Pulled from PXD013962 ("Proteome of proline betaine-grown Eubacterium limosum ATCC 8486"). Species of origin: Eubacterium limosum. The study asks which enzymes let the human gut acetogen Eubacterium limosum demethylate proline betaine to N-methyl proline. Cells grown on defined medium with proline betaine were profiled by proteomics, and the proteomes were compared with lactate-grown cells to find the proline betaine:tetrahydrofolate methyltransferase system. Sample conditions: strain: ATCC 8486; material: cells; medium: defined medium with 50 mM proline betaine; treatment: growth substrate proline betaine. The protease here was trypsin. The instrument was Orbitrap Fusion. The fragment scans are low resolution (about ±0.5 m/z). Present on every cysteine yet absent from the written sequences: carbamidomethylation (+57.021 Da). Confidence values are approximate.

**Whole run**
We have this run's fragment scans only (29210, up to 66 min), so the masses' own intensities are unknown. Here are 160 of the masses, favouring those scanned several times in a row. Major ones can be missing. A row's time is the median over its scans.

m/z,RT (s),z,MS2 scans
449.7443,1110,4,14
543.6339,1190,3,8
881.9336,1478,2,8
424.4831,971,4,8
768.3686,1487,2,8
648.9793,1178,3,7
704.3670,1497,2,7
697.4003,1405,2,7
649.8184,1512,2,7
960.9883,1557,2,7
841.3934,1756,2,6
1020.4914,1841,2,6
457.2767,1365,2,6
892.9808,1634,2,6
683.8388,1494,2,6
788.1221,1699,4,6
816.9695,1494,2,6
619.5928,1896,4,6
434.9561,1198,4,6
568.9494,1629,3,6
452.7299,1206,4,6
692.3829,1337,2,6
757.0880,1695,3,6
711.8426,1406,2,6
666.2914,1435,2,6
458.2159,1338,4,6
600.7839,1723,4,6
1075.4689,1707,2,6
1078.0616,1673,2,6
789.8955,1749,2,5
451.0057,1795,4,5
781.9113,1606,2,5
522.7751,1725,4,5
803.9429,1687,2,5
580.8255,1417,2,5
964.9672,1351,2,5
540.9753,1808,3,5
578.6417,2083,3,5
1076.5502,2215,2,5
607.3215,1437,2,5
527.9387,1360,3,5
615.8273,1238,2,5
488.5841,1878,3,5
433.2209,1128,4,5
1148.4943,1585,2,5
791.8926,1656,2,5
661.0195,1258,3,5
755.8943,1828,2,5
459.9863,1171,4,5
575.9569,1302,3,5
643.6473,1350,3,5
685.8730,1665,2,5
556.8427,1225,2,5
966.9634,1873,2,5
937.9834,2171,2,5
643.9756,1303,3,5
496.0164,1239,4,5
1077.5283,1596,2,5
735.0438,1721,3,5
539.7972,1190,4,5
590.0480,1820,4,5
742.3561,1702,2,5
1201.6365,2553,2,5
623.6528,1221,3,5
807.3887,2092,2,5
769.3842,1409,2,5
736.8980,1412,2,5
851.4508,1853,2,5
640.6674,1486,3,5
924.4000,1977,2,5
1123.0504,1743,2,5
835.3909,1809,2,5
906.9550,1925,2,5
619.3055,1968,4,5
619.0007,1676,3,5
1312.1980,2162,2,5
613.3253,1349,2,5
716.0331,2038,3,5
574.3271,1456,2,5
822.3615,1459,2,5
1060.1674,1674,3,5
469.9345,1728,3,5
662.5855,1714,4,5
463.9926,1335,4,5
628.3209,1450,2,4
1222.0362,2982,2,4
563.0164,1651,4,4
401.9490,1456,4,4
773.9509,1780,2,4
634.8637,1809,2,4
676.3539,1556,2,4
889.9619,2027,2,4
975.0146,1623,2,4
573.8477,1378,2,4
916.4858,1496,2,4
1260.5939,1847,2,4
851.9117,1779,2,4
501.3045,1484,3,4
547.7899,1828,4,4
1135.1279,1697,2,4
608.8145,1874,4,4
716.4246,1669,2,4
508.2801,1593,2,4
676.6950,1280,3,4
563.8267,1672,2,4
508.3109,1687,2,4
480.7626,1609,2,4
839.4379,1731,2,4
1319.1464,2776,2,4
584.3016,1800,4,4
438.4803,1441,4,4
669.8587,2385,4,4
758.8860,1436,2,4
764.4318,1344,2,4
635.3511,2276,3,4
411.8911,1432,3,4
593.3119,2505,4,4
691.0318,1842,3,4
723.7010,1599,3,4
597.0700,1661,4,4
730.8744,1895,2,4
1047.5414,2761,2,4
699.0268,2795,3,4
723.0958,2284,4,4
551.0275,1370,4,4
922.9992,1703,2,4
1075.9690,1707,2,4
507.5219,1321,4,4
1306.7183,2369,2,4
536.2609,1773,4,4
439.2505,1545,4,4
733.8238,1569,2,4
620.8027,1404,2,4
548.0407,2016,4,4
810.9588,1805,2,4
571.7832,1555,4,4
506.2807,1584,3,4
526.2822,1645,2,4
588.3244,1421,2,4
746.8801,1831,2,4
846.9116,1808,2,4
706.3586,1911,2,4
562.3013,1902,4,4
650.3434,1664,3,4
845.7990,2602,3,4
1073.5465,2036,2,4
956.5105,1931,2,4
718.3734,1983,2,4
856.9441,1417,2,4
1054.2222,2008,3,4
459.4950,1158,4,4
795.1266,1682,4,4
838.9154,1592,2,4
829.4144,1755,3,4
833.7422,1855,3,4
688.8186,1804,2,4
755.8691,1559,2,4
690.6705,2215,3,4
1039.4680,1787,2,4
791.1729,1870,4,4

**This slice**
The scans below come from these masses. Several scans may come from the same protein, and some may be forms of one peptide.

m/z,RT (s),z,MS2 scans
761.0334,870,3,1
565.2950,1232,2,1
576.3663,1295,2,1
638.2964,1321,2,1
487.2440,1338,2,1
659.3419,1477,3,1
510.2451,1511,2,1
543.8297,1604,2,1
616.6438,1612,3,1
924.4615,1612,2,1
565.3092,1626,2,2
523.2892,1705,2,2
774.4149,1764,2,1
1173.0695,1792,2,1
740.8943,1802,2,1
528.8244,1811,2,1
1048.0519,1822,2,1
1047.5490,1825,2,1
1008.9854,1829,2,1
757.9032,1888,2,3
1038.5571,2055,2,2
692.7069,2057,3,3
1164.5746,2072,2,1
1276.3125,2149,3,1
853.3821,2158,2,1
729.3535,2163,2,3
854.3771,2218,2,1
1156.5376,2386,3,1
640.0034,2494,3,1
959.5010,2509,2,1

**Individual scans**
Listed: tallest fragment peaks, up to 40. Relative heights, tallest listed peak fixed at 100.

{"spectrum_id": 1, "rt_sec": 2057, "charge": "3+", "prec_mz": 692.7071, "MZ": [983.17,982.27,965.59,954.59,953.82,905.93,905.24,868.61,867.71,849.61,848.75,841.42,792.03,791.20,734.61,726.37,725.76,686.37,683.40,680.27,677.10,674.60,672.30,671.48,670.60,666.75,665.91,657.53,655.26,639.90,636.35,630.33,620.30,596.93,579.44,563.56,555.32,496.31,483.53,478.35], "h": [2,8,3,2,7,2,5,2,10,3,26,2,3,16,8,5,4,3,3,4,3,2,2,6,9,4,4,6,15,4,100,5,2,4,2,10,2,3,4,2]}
Suggested sequence: LGPLDIQTICPSHGLIWR (confidence 99%)
From: FprA family A-type flavoprotein (B2M23_13885, A0AAC9QVL5)
Explained peaks:
496.31	b5
563.56	y9++
636.35	y16+++
655.26	y17+++
670.60	y11++
734.61	y12++
791.20	y13++
848.75	y14++
965.59	y8

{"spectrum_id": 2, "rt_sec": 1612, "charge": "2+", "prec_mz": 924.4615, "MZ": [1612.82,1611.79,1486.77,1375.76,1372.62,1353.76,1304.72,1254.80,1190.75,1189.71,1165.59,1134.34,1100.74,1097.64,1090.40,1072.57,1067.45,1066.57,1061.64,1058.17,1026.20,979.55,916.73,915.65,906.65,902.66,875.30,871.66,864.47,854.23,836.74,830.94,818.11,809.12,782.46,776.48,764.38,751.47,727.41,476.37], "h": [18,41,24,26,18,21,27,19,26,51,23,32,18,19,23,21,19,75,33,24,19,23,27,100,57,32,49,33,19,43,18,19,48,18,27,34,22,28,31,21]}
Suggested sequence: NVMQADKDAVTALENTK (confidence 99%)
From: Peptidoglycan DD-metalloendopeptidase family protein (B2M23_00220, A0AAC9QQD0)
Explained peaks:
776.48	y7
809.12	y15-H2O++
818.11	y15++
915.65	precursor-H2O++
1061.64	y10
1072.57	b10
1189.71	y11
1190.75	y11 isotope
1304.72	y12
1375.76	y13
1486.77	b14

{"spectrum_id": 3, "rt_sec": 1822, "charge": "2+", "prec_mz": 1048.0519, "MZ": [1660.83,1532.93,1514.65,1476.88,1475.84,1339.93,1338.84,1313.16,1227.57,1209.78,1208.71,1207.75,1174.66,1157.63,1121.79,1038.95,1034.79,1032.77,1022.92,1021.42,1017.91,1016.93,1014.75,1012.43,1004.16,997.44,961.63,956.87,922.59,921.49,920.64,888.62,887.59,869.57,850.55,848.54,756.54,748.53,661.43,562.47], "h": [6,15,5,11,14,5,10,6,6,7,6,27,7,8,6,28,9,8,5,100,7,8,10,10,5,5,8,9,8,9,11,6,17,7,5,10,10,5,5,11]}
Suggested sequence: LATLYGHMSSIATSVGATVSK at M+1 (confidence 99%)
From: Peptidoglycan DD-metalloendopeptidase family protein (B2M23_00220, A0AAC9QQD0)
Explained peaks:
562.47	y6 or b5
661.43	y7
748.53	y8
756.54	b7
848.54	y17++
869.57	b8-H2O
887.59	b8
888.62	b8 isotope
920.64	y10
1038.95	precursor-H2O++
1174.66	b11
1207.75	y13
1208.71	y13 isotope
1338.84	y14
1339.93	y14 isotope
1475.84	y15
1476.88	y15 isotope
1532.93	y16 or b15
1660.83	b17

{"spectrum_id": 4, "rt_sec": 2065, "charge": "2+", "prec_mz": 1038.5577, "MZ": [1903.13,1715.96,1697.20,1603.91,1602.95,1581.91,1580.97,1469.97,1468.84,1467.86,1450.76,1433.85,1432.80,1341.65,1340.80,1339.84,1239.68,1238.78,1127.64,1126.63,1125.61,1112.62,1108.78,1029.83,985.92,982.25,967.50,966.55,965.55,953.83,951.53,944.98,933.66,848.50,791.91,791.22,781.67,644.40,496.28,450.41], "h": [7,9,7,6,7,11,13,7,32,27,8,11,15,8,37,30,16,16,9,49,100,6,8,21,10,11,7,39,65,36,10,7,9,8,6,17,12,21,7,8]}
The same neutral mass as scan 1, at another charge and at about the same time. Recurring here: that scan's b5, y8, y13++ and y14++.
Suggested sequence: LGPLDIQTICPSHGLIWR (confidence 99%)
From: FprA family A-type flavoprotein (B2M23_13885, A0AAC9QVL5)
Explained peaks:
496.28	b5
644.40	y5
781.67	y6
791.22	y13++
848.50	y14++
933.66	b9-H2O
951.53	b9
953.83	y16++
965.55	y8
966.55	y8 isotope
982.25	y17++
1029.83	precursor-H2O++
1125.61	y9
1126.63	y9 isotope
1238.78	y10
1239.68	y10 isotope
1339.84	y11
1432.80	b13
1433.85	b13 isotope
1450.76	y12-NH3
1467.86	y12
1580.97	y13
1581.91	y13 isotope
1602.95	b15
1603.91	b15 isotope
1715.96	b16

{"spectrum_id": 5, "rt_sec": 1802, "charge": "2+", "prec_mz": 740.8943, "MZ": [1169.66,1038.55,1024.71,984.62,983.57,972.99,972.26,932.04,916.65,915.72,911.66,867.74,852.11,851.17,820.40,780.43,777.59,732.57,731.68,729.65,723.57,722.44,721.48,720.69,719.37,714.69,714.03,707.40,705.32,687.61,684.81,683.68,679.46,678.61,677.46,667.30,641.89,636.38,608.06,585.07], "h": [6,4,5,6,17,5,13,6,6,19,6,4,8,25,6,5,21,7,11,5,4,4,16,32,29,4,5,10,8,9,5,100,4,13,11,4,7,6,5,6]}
Suggested sequence: TPISVYLANNNFK (confidence 90%)
From: Putative pyruvate, phosphate dikinase regulatory protein (yqfL, A0A6N3G5Z9)
Explained peaks:
636.38	y5
641.89	y11++
707.40	y6
820.40	y7
983.57	y8
984.62	y8 isotope

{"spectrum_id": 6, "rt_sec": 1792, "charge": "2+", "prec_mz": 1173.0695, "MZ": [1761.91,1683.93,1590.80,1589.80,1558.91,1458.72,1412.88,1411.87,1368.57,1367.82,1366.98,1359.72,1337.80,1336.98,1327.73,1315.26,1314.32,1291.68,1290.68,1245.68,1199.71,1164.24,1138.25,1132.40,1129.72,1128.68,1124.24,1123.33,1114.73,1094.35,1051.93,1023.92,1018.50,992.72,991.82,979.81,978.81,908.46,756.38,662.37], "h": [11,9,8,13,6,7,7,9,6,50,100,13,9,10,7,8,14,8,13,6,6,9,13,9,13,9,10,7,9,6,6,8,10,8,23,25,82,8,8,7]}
Suggested sequence: AKADVVGDMVNVQGLADAEDEAK (confidence 90%)
From: FprA family A-type flavoprotein (B2M23_13885, A0AAC9QVL5)
Explained peaks:
662.37	y6
756.38	b8
1018.50	y10
1128.68	y22-H2O++ or y11-H2O
1164.24	precursor-H2O++
1199.71	b12
1245.68	y12
1327.73	b13
1359.72	y13
1458.72	y14
1589.80	y15
1590.80	y15 isotope
1683.93	b17
1761.91	y17

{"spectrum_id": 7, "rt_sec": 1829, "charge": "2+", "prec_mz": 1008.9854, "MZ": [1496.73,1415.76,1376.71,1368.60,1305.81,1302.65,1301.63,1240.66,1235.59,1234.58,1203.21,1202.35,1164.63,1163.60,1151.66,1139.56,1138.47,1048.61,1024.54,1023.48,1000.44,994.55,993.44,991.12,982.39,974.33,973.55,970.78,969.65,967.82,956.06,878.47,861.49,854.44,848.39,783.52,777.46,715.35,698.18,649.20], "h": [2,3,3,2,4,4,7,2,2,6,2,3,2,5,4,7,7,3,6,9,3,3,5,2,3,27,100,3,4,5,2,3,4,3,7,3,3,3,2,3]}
Suggested sequence: AGIAAEQAAADSIAQQMGGEK (confidence 99%)
From: Peptidoglycan DD-metalloendopeptidase family protein (B2M23_00220, A0AAC9QQD0)
Explained peaks:
649.20	y6
777.46	y7
783.52	b9
848.39	y8
854.44	b10
969.65	b11
970.78	b11 isotope
973.55	y20++
1048.61	y10
1151.66	b13-H2O
1163.60	y11
1164.63	y11 isotope
1234.58	y12
1235.59	y12 isotope
1240.66	b14
1305.81	y13
1368.60	b15
1376.71	y14
1496.73	b16

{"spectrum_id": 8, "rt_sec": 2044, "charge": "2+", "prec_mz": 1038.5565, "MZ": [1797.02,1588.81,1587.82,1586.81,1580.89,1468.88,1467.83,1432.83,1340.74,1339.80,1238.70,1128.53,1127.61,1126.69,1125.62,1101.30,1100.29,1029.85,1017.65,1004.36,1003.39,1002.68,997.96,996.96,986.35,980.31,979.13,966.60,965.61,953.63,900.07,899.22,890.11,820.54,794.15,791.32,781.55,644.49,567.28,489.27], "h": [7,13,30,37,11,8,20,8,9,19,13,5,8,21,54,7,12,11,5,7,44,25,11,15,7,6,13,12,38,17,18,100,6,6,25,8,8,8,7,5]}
Same precursor as scan 4 and at about the same time. The peaks in common include scan 4's y8, y9, y10, y11, y12, y13, y13++ and y16++.
Suggested sequence: LGPLDIQTICPSHGLIWR (confidence 99%)
From: FprA family A-type flavoprotein (B2M23_13885, A0AAC9QVL5)
Explained peaks:
644.49	y5
781.55	y6
791.32	y13++
820.54	b8-H2O
953.63	y16++
965.61	y8
966.60	y8 isotope
1029.85	precursor-H2O++
1125.62	y9
1126.69	y9 isotope
1238.70	y10
1339.80	y11
1340.74	y11 isotope
1432.83	b13
1467.83	y12
1468.88	y12 isotope
1580.89	y13

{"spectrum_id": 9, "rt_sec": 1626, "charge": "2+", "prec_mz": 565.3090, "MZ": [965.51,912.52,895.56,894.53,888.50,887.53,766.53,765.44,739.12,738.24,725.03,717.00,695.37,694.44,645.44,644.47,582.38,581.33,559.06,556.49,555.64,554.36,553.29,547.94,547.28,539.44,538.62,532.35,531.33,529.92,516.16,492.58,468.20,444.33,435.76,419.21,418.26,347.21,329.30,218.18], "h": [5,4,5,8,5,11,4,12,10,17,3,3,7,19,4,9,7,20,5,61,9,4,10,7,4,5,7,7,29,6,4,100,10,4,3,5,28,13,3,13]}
Suggested sequence: EIDQILAEAK (confidence 99%)
From: Putative pyruvate, phosphate dikinase regulatory protein (yqfL, A0A6N3G5Z9)
Explained peaks:
218.18	y2
329.30	y3-H2O
347.21	y3
418.26	y4
419.21	y4 isotope
444.33	y8++
468.20	b4-H2O
531.33	y5
532.35	y5 isotope
556.49	precursor-H2O++
581.33	b5-H2O
644.47	y6
645.44	y6 isotope
694.44	b6-H2O
765.44	b7-H2O
887.53	y8
888.50	y8 isotope
894.53	b8-H2O
912.52	b8
965.51	b9-H2O

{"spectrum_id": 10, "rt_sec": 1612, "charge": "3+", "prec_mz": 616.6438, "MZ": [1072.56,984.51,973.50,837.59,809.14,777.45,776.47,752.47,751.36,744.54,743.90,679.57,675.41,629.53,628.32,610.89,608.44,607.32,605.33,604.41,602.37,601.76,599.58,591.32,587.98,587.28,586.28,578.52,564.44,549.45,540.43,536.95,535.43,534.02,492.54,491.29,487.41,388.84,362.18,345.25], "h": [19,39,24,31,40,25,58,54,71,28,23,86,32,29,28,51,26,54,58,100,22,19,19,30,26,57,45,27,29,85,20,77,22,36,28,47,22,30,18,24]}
Suggested sequence: NVMQADKDAVTALENTK (confidence 90%)
From: Peptidoglycan DD-metalloendopeptidase family protein (B2M23_00220, A0AAC9QQD0)
Explained peaks:
345.25	b3 or y3-NH3
362.18	y3
388.84	y7++
487.41	b9++
491.29	y4
536.95	b10++
578.52	b11-H2O++
587.28	b11++
604.41	y5
610.89	precursor-H2O+++
675.41	y6
679.57	b13++
776.47	y7
777.45	y7 isotope
973.50	b9
1072.56	b10

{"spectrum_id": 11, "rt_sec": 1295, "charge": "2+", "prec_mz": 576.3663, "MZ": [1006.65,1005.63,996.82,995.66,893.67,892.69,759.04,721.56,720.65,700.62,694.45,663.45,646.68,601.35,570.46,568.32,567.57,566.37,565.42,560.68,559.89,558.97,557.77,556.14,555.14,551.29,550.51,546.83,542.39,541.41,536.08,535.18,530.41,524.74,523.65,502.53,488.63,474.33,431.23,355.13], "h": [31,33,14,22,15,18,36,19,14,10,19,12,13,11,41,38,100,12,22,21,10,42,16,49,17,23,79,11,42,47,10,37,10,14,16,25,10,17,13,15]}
Suggested sequence: RPVVVAVGGGLK (confidence 99%)
From: Electron transfer flavoprotein alpha/beta-subunit N-terminal domain-containing protein (B2M23_12040, A0AAC9W314)
Explained peaks:
431.23	y5
530.41	y6
567.57	precursor-H2O++
568.32	precursor-NH3++
601.35	y7
700.62	y8
721.56	b7
892.69	b10
995.66	y11
996.82	y11 isotope
1005.63	b11

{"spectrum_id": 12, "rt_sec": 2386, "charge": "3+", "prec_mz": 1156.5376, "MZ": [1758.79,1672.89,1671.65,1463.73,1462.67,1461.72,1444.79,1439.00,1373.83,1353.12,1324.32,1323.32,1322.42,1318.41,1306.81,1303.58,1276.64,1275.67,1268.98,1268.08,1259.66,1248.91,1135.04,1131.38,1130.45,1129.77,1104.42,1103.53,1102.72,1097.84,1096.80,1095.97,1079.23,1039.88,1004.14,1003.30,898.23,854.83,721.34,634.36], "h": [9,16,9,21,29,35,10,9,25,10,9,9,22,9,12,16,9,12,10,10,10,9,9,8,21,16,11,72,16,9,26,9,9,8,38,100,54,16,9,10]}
Suggested sequence: ASDFIQTGEYYWPISPDN(+0.98)SQAFNISSPFAGR at M+1 (confidence 40%) or ASDFIQTGEYYWPISPDNSQAFN(+0.98)ISSPFAGR at M+1 (confidence 35%) or ASDFIQTGEYYWPISPDNSQ(+0.98)AFNISSPFAGR at M+1 (confidence 10%)
From: Peptidoglycan DD-metalloendopeptidase family protein (B2M23_00220, A0AAC9QQD0)
Explained peaks (top candidate):
634.36	y6
721.34	y7
854.83	y16++
898.23	y17++
1003.30	y19++
1096.80	y20++
1259.66	y22++
1275.67	b11
1276.64	b11 isotope
1353.12	y24++
1373.83	b24++
1444.79	b12-NH3
1461.72	b12
1462.67	b12 isotope
1671.65	b14
1758.79	b15

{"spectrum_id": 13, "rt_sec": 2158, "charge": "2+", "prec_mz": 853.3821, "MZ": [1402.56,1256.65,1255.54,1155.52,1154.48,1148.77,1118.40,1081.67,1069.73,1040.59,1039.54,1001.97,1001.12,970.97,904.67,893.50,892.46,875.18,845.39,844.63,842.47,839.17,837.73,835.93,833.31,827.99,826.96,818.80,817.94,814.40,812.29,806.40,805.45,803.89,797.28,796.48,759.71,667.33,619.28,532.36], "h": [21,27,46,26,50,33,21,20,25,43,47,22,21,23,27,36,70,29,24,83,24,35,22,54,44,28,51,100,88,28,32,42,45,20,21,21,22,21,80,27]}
Suggested sequence: VGFFTDFSWSNGADR (confidence 99%)
From: FprA family A-type flavoprotein (B2M23_13885, A0AAC9QVL5)
Explained peaks:
532.36	y5
619.28	y6
667.33	b6
796.48	b7-H2O
803.89	y14++
805.45	y7
814.40	b7
844.63	precursor-H2O++
892.46	y8
893.50	y8 isotope
1039.54	y9
1154.48	y10
1155.52	y10 isotope
1255.54	y11
1256.65	y11 isotope
1402.56	y12

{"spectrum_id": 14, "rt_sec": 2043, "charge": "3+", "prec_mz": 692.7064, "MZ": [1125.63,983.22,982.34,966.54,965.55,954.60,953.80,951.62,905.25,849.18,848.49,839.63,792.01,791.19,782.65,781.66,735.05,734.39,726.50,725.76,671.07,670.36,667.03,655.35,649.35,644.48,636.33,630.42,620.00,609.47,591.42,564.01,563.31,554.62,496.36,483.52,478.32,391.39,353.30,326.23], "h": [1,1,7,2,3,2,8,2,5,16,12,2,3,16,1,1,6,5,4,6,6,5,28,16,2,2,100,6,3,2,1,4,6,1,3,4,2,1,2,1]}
The same neutral mass as scan 8, in a different charge state and at about the same time. Shared peaks include that scan's y8, y13++ and y16++.
Suggested sequence: LGPLDIQTICPSHGLIWR (confidence 99%)
From: FprA family A-type flavoprotein (B2M23_13885, A0AAC9QVL5)
Explained peaks:
478.32	b5-H2O
483.52	y8++
496.36	b5
563.31	y9++
620.00	y10++
636.33	y16+++
655.35	y17+++
670.36	y11++
734.39	y12++
791.19	y13++
848.49	y14++
905.25	y15++
953.80	y16++
965.55	y8
966.54	y8 isotope
982.34	y17++

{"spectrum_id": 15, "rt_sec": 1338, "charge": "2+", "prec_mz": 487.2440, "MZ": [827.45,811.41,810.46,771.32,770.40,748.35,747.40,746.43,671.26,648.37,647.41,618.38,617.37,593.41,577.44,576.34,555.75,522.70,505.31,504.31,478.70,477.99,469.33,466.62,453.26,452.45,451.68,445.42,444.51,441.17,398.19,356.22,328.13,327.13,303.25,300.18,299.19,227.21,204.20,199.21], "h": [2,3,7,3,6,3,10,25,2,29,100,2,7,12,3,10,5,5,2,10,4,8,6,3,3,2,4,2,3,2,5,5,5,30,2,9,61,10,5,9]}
Suggested sequence: YYACIVGK (confidence 99%)
From: FprA family A-type flavoprotein (B2M23_13885, A0AAC9QVL5)
Explained peaks:
204.20	y2
299.19	a2
303.25	y3
327.13	b2
398.19	b3
576.34	y5
577.44	y5 isotope
647.41	y6
648.37	y6 isotope
671.26	b5
770.40	b6
771.32	b6 isotope
810.46	y7
811.41	y7 isotope
827.45	b7

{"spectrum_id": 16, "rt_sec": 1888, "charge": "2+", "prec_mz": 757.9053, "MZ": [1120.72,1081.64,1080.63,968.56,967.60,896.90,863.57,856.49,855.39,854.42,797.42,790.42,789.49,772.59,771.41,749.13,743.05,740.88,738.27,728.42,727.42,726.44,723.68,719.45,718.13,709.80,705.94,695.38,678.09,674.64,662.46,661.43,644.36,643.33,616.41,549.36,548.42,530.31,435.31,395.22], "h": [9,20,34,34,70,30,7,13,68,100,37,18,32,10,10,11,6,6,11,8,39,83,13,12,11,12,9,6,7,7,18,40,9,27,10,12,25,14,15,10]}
Suggested sequence: YTGLILGAPAYYGR (confidence 90%)
From: FprA family A-type flavoprotein (B2M23_13885, A0AAC9QVL5)
Explained peaks:
395.22	y3
435.31	b4
530.31	b5-H2O
548.42	b5
549.36	b5 isotope
643.33	b6-H2O
644.36	b6-H2O isotope
661.43	b6
662.46	b6 isotope
726.44	y6
727.42	y6 isotope
749.13	precursor-H2O++
771.41	b8-H2O
789.49	b8
790.42	b8 isotope
797.42	y7
854.42	y8
855.39	y8 isotope
967.60	y9
968.56	y9 isotope
1080.63	y10
1081.64	y10 isotope
1120.72	b11

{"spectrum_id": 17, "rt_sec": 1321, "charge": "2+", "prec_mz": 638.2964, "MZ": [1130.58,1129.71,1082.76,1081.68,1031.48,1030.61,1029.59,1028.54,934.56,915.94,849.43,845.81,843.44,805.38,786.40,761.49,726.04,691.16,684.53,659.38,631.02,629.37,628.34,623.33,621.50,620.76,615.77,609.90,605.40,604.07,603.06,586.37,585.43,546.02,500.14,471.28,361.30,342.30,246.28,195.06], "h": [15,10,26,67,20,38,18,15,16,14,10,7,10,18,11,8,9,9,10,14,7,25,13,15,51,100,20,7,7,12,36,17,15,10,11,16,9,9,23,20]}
Suggested sequence: GHFEDSIEDVK (confidence 99%)
From: Putative pyruvate, phosphate dikinase regulatory protein (yqfL, A0A6N3G5Z9)
Explained peaks:
195.06	b2
246.28	y2
342.30	b3
361.30	y3
471.28	b4
585.43	y5-H2O
586.37	b5
603.06	y5
604.07	y5 isotope
609.90	y10++
629.37	precursor-H2O++
786.40	b7
805.38	y7
934.56	y8
1030.61	b9
1031.48	b9 isotope
1081.68	y9
1082.76	y9 isotope
1129.71	b10

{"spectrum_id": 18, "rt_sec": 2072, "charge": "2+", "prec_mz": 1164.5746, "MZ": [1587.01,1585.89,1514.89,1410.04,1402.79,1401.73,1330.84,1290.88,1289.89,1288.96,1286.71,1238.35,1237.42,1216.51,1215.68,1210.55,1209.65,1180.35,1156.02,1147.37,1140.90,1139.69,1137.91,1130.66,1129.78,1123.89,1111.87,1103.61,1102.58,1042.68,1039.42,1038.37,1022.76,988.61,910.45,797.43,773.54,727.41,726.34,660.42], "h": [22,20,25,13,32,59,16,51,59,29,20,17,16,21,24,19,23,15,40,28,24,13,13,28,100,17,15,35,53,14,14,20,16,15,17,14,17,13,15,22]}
Suggested sequence: QVNESNAAIDAINSQIADLDAR (confidence 90%)
From: Peptidoglycan DD-metalloendopeptidase family protein (B2M23_00220, A0AAC9QQD0)
Explained peaks:
660.42	y6
726.34	b7-NH3
773.54	y7
797.43	b8-NH3
910.45	b9-NH3
988.61	y9
1102.58	y10
1103.61	y10 isotope
1156.02	precursor-H2O++
1209.65	b12-NH3
1210.55	b12-NH3 isotope
1215.68	y11
1216.51	y11 isotope
1286.71	y12
1401.73	y13
1402.79	y13 isotope
1514.89	y14
1585.89	y15
1587.01	y15 isotope

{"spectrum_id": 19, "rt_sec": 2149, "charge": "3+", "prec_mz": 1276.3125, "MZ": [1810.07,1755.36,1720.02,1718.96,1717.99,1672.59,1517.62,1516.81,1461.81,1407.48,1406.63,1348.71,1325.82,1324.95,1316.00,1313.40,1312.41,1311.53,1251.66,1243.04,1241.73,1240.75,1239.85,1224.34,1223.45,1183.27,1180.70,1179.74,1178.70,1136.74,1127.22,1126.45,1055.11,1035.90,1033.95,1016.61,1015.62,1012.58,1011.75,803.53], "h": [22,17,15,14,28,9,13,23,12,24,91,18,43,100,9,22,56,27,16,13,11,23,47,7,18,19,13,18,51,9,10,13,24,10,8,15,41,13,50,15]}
Suggested sequence: KVDYLIVNHMEPDHSSSIADLLAVYPDMQIIGNK at M+1 (confidence 85%)
From: FprA family A-type flavoprotein (B2M23_13885, A0AAC9QVL5)
Explained peaks:
803.53	y7
1015.62	y9
1016.61	y9 isotope
1033.95	b18++
1126.45	b20++
1136.74	y21++
1178.70	y10
1179.74	y10 isotope
1183.27	b21++
1239.85	b22++
1243.04	y23++
1316.00	b24-H2O++
1324.95	b24++
1348.71	y12
1406.63	b25++
1461.81	y13
1755.36	b31++

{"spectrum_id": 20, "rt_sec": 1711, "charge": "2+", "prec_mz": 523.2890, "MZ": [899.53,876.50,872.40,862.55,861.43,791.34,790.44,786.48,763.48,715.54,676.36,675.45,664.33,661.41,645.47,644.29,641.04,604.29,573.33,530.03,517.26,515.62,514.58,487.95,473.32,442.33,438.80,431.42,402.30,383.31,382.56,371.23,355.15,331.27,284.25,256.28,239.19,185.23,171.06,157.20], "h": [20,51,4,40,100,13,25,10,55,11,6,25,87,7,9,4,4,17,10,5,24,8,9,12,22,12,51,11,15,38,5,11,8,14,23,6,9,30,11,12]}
Suggested sequence: ALADAMAAAIK (confidence 99%)
From: FprA family A-type flavoprotein (B2M23_13885, A0AAC9QVL5)
Explained peaks:
157.20	a2
185.23	b2
239.19	b3-NH3
256.28	b3
331.27	y3
371.23	b4
402.30	y4
431.42	y9++
442.33	b5
473.32	y5
487.95	y10++
514.58	precursor-H2O++
573.33	b6
604.29	y6
644.29	b7
675.45	y7
676.36	y7 isotope
786.48	b9
790.44	y8
791.34	y8 isotope
861.43	y9
862.55	y9 isotope
899.53	b10

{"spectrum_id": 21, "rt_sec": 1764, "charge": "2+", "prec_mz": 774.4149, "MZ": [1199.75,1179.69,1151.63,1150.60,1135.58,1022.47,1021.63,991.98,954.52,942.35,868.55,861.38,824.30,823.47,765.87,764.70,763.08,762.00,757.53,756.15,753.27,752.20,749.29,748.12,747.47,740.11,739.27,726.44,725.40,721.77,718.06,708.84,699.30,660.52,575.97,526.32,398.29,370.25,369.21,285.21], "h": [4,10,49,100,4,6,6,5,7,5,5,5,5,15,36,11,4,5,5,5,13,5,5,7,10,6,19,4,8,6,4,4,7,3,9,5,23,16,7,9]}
Suggested sequence: VANIPVMPEVEPPR (confidence 90%)
From: Putative pyruvate, phosphate dikinase regulatory protein (yqfL, A0A6N3G5Z9)
Explained peaks:
285.21	b3
369.21	y3
370.25	a4
398.29	b4
575.97	y10++
725.40	b7
726.44	y6
765.87	precursor-H2O++
823.47	y7
824.30	y7 isotope
954.52	y8
1150.60	y10
1151.63	y10 isotope
1179.69	b11

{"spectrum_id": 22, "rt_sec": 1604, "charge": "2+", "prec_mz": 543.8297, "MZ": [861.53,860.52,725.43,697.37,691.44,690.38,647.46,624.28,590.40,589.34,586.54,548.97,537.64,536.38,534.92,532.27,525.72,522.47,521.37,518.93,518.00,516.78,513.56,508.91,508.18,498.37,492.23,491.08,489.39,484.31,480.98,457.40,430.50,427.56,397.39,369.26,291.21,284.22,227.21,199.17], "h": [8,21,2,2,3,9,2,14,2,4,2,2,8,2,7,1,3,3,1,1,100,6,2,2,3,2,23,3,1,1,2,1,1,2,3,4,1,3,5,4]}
Suggested sequence: IIGLTGGIASGK (confidence 99%)
From: Dephospho-CoA kinase (coaE, A0ABT5UP90)
Explained peaks:
199.17	a2
227.21	b2
284.22	b3
291.21	y3
369.26	a4
397.39	b4
498.37	b5
534.92	precursor-H2O++
589.34	y7
690.38	y8
691.44	y8 isotope
860.52	y10
861.53	y10 isotope

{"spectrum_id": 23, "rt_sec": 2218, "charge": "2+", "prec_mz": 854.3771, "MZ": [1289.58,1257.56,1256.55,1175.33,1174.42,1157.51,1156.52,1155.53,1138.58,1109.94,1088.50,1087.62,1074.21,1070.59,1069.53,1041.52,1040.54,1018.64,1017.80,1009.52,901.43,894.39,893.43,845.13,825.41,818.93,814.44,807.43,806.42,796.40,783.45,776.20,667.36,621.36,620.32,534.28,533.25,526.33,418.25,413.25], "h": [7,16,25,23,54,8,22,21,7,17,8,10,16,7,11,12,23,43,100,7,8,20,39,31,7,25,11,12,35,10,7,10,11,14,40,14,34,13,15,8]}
Suggested sequence: VGFFTDFSWSN(+0.98)GADR at M+1 (confidence 70%)
From: FprA family A-type flavoprotein (B2M23_13885, A0AAC9QVL5), if the peptide is right
Explained peaks:
418.25	y4
533.25	y5
620.32	y6
621.36	y6 isotope
667.36	b6
776.20	y13++
796.40	b7-H2O
806.42	y7
807.43	y7 isotope
814.44	b7
845.13	precursor-H2O++
893.43	y8
894.39	y8 isotope
901.43	b8
1040.54	y9
1041.52	y9 isotope
1069.53	b9-H2O
1070.59	b9-H2O isotope
1087.62	b9
1088.50	b9 isotope
1138.58	y10-NH3
1155.53	y10
1156.52	b10-H2O
1157.51	b10-H2O isotope
1174.42	b10
1175.33	b10 isotope
1256.55	y11
1257.56	y11 isotope
1289.58	b11

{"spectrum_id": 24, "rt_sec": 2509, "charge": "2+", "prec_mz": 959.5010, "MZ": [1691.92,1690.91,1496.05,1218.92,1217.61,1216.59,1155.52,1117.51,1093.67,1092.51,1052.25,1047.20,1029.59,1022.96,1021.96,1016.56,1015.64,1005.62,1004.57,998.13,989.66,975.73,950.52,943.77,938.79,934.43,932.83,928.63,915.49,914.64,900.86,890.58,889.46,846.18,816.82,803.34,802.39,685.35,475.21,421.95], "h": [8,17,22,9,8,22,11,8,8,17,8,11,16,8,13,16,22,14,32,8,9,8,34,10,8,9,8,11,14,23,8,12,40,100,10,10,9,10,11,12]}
Suggested sequence: QVPVYDVLDPFLDELR (confidence 90%)
From: Putative pyruvate, phosphate dikinase regulatory protein (yqfL, A0A6N3G5Z9)
Explained peaks:
685.35	b6-NH3
846.18	y14++
889.46	y7
890.58	y7 isotope
914.64	b8
915.49	b8 isotope
950.52	precursor-H2O++
1004.57	y8
1005.62	y8 isotope
1029.59	b9
1117.51	y9
1216.59	y10
1217.61	y10 isotope
1690.91	y14
1691.92	y14 isotope

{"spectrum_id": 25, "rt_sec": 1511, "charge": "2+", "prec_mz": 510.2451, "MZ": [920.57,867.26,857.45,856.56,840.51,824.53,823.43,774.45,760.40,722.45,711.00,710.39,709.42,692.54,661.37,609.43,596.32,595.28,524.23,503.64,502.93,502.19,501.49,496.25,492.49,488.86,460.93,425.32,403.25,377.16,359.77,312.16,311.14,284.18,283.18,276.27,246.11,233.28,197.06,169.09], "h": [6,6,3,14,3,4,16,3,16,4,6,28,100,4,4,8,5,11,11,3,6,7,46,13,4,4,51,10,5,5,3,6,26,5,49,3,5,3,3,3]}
Suggested sequence: YFNAFTEK (confidence 99%)
From: FprA family A-type flavoprotein (B2M23_13885, A0AAC9QVL5)
Explained peaks:
276.27	y2
283.18	a2
311.14	b2
377.16	y3
425.32	b3
496.25	b4
501.49	precursor-H2O++
524.23	y4
595.28	y5
596.32	y5 isotope
709.42	y6
710.39	y6 isotope
856.56	y7
857.45	y7 isotope

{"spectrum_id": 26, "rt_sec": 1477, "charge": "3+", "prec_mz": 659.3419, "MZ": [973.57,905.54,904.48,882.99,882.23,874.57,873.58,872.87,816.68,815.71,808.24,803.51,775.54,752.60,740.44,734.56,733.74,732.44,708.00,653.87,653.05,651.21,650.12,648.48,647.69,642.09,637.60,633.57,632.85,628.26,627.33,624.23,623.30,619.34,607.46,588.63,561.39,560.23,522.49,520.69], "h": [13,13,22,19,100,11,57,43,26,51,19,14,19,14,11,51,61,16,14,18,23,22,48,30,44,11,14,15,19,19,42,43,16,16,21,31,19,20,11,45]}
Relative to scan 10, the neutral mass is about 128.09 Da heavier. Shared peaks include that scan's b9. Shifted by that mass: that scan's y4 to 619.34 (y5 here), y5 to 732.44 (y6 here), y6 to 803.51 (y7 here), y7 to 904.48 (y8 here).
Suggested sequence: NVMQADKDAVTALENTKK (confidence 90%)
From: Peptidoglycan DD-metalloendopeptidase family protein (B2M23_00220, A0AAC9QQD0)
Explained peaks:
588.63	y16+++
619.34	y5
623.30	b12++
732.44	y6
752.60	y14++
803.51	y7
882.23	y16++
904.48	y8
905.54	y8 isotope
973.57	b9

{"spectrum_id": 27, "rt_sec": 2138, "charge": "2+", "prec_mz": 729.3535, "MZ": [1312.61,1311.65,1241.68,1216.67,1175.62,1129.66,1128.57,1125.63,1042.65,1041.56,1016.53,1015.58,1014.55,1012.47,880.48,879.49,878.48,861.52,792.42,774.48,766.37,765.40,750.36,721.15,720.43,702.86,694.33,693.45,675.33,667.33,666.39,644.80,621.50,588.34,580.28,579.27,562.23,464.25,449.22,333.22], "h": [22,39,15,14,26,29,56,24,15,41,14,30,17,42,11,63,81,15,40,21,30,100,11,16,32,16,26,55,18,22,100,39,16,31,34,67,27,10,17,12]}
Suggested sequence: TDISYIVSDMWK (confidence 99%)
From: FprA family A-type flavoprotein (B2M23_13885, A0AAC9QVL5)
Explained peaks:
333.22	y2
464.25	y3
562.23	y4-NH3 or b5-H2O
579.27	y4
621.50	y10++
666.39	y5
667.33	y5 isotope
675.33	b6-H2O
693.45	b6
694.33	b6 isotope
720.43	precursor-H2O++
765.40	y6
766.37	y6 isotope
774.48	b7-H2O
792.42	b7
861.52	b8-H2O
878.48	y7
1041.56	y8
1042.65	y8 isotope
1125.63	b10
1128.57	y9
1129.66	y9 isotope
1241.68	y10
1311.65	b11
1312.61	b11 isotope

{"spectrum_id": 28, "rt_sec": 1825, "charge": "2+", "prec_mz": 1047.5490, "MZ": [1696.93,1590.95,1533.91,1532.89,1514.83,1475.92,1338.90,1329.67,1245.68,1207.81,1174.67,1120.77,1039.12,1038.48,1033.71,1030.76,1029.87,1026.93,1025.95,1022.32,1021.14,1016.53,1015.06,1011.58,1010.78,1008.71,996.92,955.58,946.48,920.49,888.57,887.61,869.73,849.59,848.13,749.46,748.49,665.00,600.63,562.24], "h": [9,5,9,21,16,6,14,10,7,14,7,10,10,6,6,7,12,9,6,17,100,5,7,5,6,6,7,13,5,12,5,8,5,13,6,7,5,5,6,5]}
Suggested sequence: LATLYGHMSSIATSVGATVSK (confidence 99%)
From: Peptidoglycan DD-metalloendopeptidase family protein (B2M23_00220, A0AAC9QQD0)
Explained peaks:
748.49	y8
849.59	y9
887.61	b8
888.57	b8 isotope
920.49	y10
955.58	y19++
1033.71	y11
1120.77	y12
1174.67	b11
1207.81	y13
1245.68	b12
1338.90	y14
1475.92	y15
1514.83	b15-H2O or y16-H2O
1532.89	y16 or b15

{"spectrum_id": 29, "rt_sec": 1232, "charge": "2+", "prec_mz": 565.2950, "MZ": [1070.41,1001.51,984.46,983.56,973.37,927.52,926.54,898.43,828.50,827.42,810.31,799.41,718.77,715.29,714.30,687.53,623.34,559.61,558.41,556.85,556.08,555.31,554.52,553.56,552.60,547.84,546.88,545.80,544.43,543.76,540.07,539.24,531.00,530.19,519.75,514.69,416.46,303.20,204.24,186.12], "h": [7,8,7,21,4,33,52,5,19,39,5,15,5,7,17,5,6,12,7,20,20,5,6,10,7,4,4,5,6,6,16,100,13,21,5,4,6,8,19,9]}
Relative to scan 15, the neutral mass is about 156.10 Da heavier. The peaks in common include scan 15's y2. Moved by the same mass: scan 15's b5 to 827.42 (b6 here), b6 to 926.54 (b7 here), b7 to 983.56 (b8 here).
Suggested sequence: RYYACIVGK (confidence 99%)
From: FprA family A-type flavoprotein (B2M23_13885, A0AAC9QVL5)
Explained peaks:
186.12	y2-H2O
204.24	y2
303.20	y3 or b2-NH3
416.46	y4
558.41	y5-H2O
714.30	b5
715.29	b5 isotope
799.41	a6
810.31	b6-NH3
827.42	b6
828.50	b6 isotope
898.43	a7
926.54	b7
927.52	b7 isotope
983.56	b8
984.46	b8 isotope

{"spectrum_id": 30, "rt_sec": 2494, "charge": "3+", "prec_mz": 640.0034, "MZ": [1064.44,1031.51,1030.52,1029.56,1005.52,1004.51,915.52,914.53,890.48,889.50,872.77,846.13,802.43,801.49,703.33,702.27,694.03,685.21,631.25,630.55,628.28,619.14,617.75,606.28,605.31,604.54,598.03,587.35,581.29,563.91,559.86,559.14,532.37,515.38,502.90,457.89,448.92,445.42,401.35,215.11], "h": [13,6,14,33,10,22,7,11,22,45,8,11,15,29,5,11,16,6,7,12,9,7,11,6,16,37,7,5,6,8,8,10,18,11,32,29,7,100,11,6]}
The same neutral mass as scan 24, at another charge and at about the same time. Recurring here: that scan's b8, b9, y7, y8 and y14++.
Suggested sequence: QVPVYDVLDPFLDELR (confidence 90%)
From: Putative pyruvate, phosphate dikinase regulatory protein (yqfL, A0A6N3G5Z9)
Explained peaks:
401.35	b7++
445.42	y7++
448.92	b8-H2O++
457.89	b8++
502.90	y8++
515.38	b9++
532.37	y4
559.14	y9++
563.91	b10++
587.35	b5
628.28	y5-NH3 or b11-H2O++
694.03	b12++
702.27	b6
703.33	b6 isotope
801.49	b7
802.43	b7 isotope
846.13	y14++
872.77	b15++
889.50	y7
890.48	y7 isotope
914.53	b8
915.52	b8 isotope
1004.51	y8
1005.52	y8 isotope
1029.56	b9
1030.52	b9 isotope

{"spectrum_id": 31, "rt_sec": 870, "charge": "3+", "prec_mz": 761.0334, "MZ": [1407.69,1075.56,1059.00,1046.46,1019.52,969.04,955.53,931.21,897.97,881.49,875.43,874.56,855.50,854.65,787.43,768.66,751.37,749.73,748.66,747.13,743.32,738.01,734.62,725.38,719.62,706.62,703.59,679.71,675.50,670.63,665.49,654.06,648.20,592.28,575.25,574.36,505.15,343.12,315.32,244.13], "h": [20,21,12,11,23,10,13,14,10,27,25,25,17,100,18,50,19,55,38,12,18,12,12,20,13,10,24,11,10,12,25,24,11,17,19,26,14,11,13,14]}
Suggested sequence: unassigned

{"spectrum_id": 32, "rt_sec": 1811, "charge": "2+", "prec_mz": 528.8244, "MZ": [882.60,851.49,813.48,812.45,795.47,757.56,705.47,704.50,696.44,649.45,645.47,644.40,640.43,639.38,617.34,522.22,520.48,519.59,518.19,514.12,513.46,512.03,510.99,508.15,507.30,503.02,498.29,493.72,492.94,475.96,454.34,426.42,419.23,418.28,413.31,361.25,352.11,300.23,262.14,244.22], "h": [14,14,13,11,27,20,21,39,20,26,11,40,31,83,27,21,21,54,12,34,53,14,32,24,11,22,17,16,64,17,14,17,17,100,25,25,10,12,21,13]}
Suggested sequence: ADIILLGVSR (confidence 99%)
From: Putative pyruvate, phosphate dikinase regulatory protein (yqfL, A0A6N3G5Z9)
Explained peaks:
262.14	y2
300.23	b3
361.25	y3
413.31	b4
418.28	y4
419.23	y4 isotope
498.29	a5
519.59	precursor-H2O++
639.38	b6
640.43	b6 isotope
644.40	y6
645.47	y6 isotope
696.44	b7
757.56	y7
795.47	b8
882.60	b9

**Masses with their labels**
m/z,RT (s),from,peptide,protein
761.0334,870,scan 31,unknown,-
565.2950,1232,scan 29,RYYACIVGK,FprA family A-type flavoprotein (A0AAC9QVL5)
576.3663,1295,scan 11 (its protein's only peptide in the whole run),RPVVVAVGGGLK,Electron transfer flavoprotein alpha/beta-subunit N-terminal domain-containing protein (A0AAC9W314) (rests on one peptide)
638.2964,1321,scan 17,GHFEDSIEDVK,yqfL
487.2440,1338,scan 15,YYACIVGK,FprA family A-type flavoprotein (A0AAC9QVL5)
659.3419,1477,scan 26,NVMQADKDAVTALENTKK,Peptidoglycan DD-metalloendopeptidase family protein (A0AAC9QQD0)
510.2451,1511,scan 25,YFNAFTEK,FprA family A-type flavoprotein (A0AAC9QVL5)
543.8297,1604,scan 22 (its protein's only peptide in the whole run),IIGLTGGIASGK,coaE (rests on one peptide)
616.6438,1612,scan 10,NVMQADKDAVTALENTK,Peptidoglycan DD-metalloendopeptidase family protein (A0AAC9QQD0)
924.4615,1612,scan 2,NVMQADKDAVTALENTK,Peptidoglycan DD-metalloendopeptidase family protein (A0AAC9QQD0)
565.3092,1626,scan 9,EIDQILAEAK,yqfL
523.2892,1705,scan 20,ALADAMAAAIK,FprA family A-type flavoprotein (A0AAC9QVL5)
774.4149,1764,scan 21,VANIPVMPEVEPPR,yqfL
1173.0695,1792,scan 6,AKADVVGDMVNVQGLADAEDEAK,FprA family A-type flavoprotein (A0AAC9QVL5)
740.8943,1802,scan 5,TPISVYLANNNFK,yqfL
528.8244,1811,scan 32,ADIILLGVSR,yqfL
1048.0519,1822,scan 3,LATLYGHMSSIATSVGATVSK at M+1,Peptidoglycan DD-metalloendopeptidase family protein (A0AAC9QQD0)
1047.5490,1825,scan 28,LATLYGHMSSIATSVGATVSK,Peptidoglycan DD-metalloendopeptidase family protein (A0AAC9QQD0)
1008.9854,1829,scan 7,AGIAAEQAAADSIAQQMGGEK,Peptidoglycan DD-metalloendopeptidase family protein (A0AAC9QQD0)
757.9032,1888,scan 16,YTGLILGAPAYYGR,FprA family A-type flavoprotein (A0AAC9QVL5)
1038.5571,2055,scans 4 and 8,LGPLDIQTICPSHGLIWR,FprA family A-type flavoprotein (A0AAC9QVL5)
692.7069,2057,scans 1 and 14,LGPLDIQTICPSHGLIWR,FprA family A-type flavoprotein (A0AAC9QVL5)
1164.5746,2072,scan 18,QVNESNAAIDAINSQIADLDAR,Peptidoglycan DD-metalloendopeptidase family protein (A0AAC9QQD0)
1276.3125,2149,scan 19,KVDYLIVNHMEPDHSSSIADLLAVYPDMQIIGNK at M+1,FprA family A-type flavoprotein (A0AAC9QVL5)
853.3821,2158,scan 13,VGFFTDFSWSNGADR,FprA family A-type flavoprotein (A0AAC9QVL5)
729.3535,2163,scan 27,TDISYIVSDMWK,FprA family A-type flavoprotein (A0AAC9QVL5)
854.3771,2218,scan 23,VGFFTDFSWSN(+0.98)GADR at M+1 (uncertain),"FprA family A-type flavoprotein (A0AAC9QVL5), if the peptide is right"
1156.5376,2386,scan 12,ASDFIQTGEYYWPISPDN(+0.98)SQAFNISSPFAGR at M+1 (uncertain),Peptidoglycan DD-metalloendopeptidase family protein (A0AAC9QQD0)
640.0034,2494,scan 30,QVPVYDVLDPFLDELR,yqfL
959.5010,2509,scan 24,QVPVYDVLDPFLDELR,yqfL

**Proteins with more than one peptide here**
- Scans 1, 4, 6, 8, 13, 14, 15, 16, 19, 20, 25, 27 and 29: 10 peptides of FprA family A-type flavoprotein (B2M23_13885, A0AAC9QVL5). These scans cover residues 72-105, 193-201, 213-230, 290-315, 337-382 and 385-395 of its 395 residues. Scan 23 may belong here too.
- Scans 2, 3, 7, 10, 12, 18, 26 and 28: 6 peptides of Peptidoglycan DD-metalloendopeptidase family protein (B2M23_00220, A0AAC9QQD0). These scans cover residues 61-82, 141-158, 204-255 and 313-333 of its 377 residues.
- Scans 5, 9, 17, 21, 24, 30 and 32: 6 peptides of Putative pyruvate, phosphate dikinase regulatory protein (yqfL, A0A6N3G5Z9). These scans cover residues 32-42, 52-61, 88-103, 149-158 and 162-188 of its 273 residues.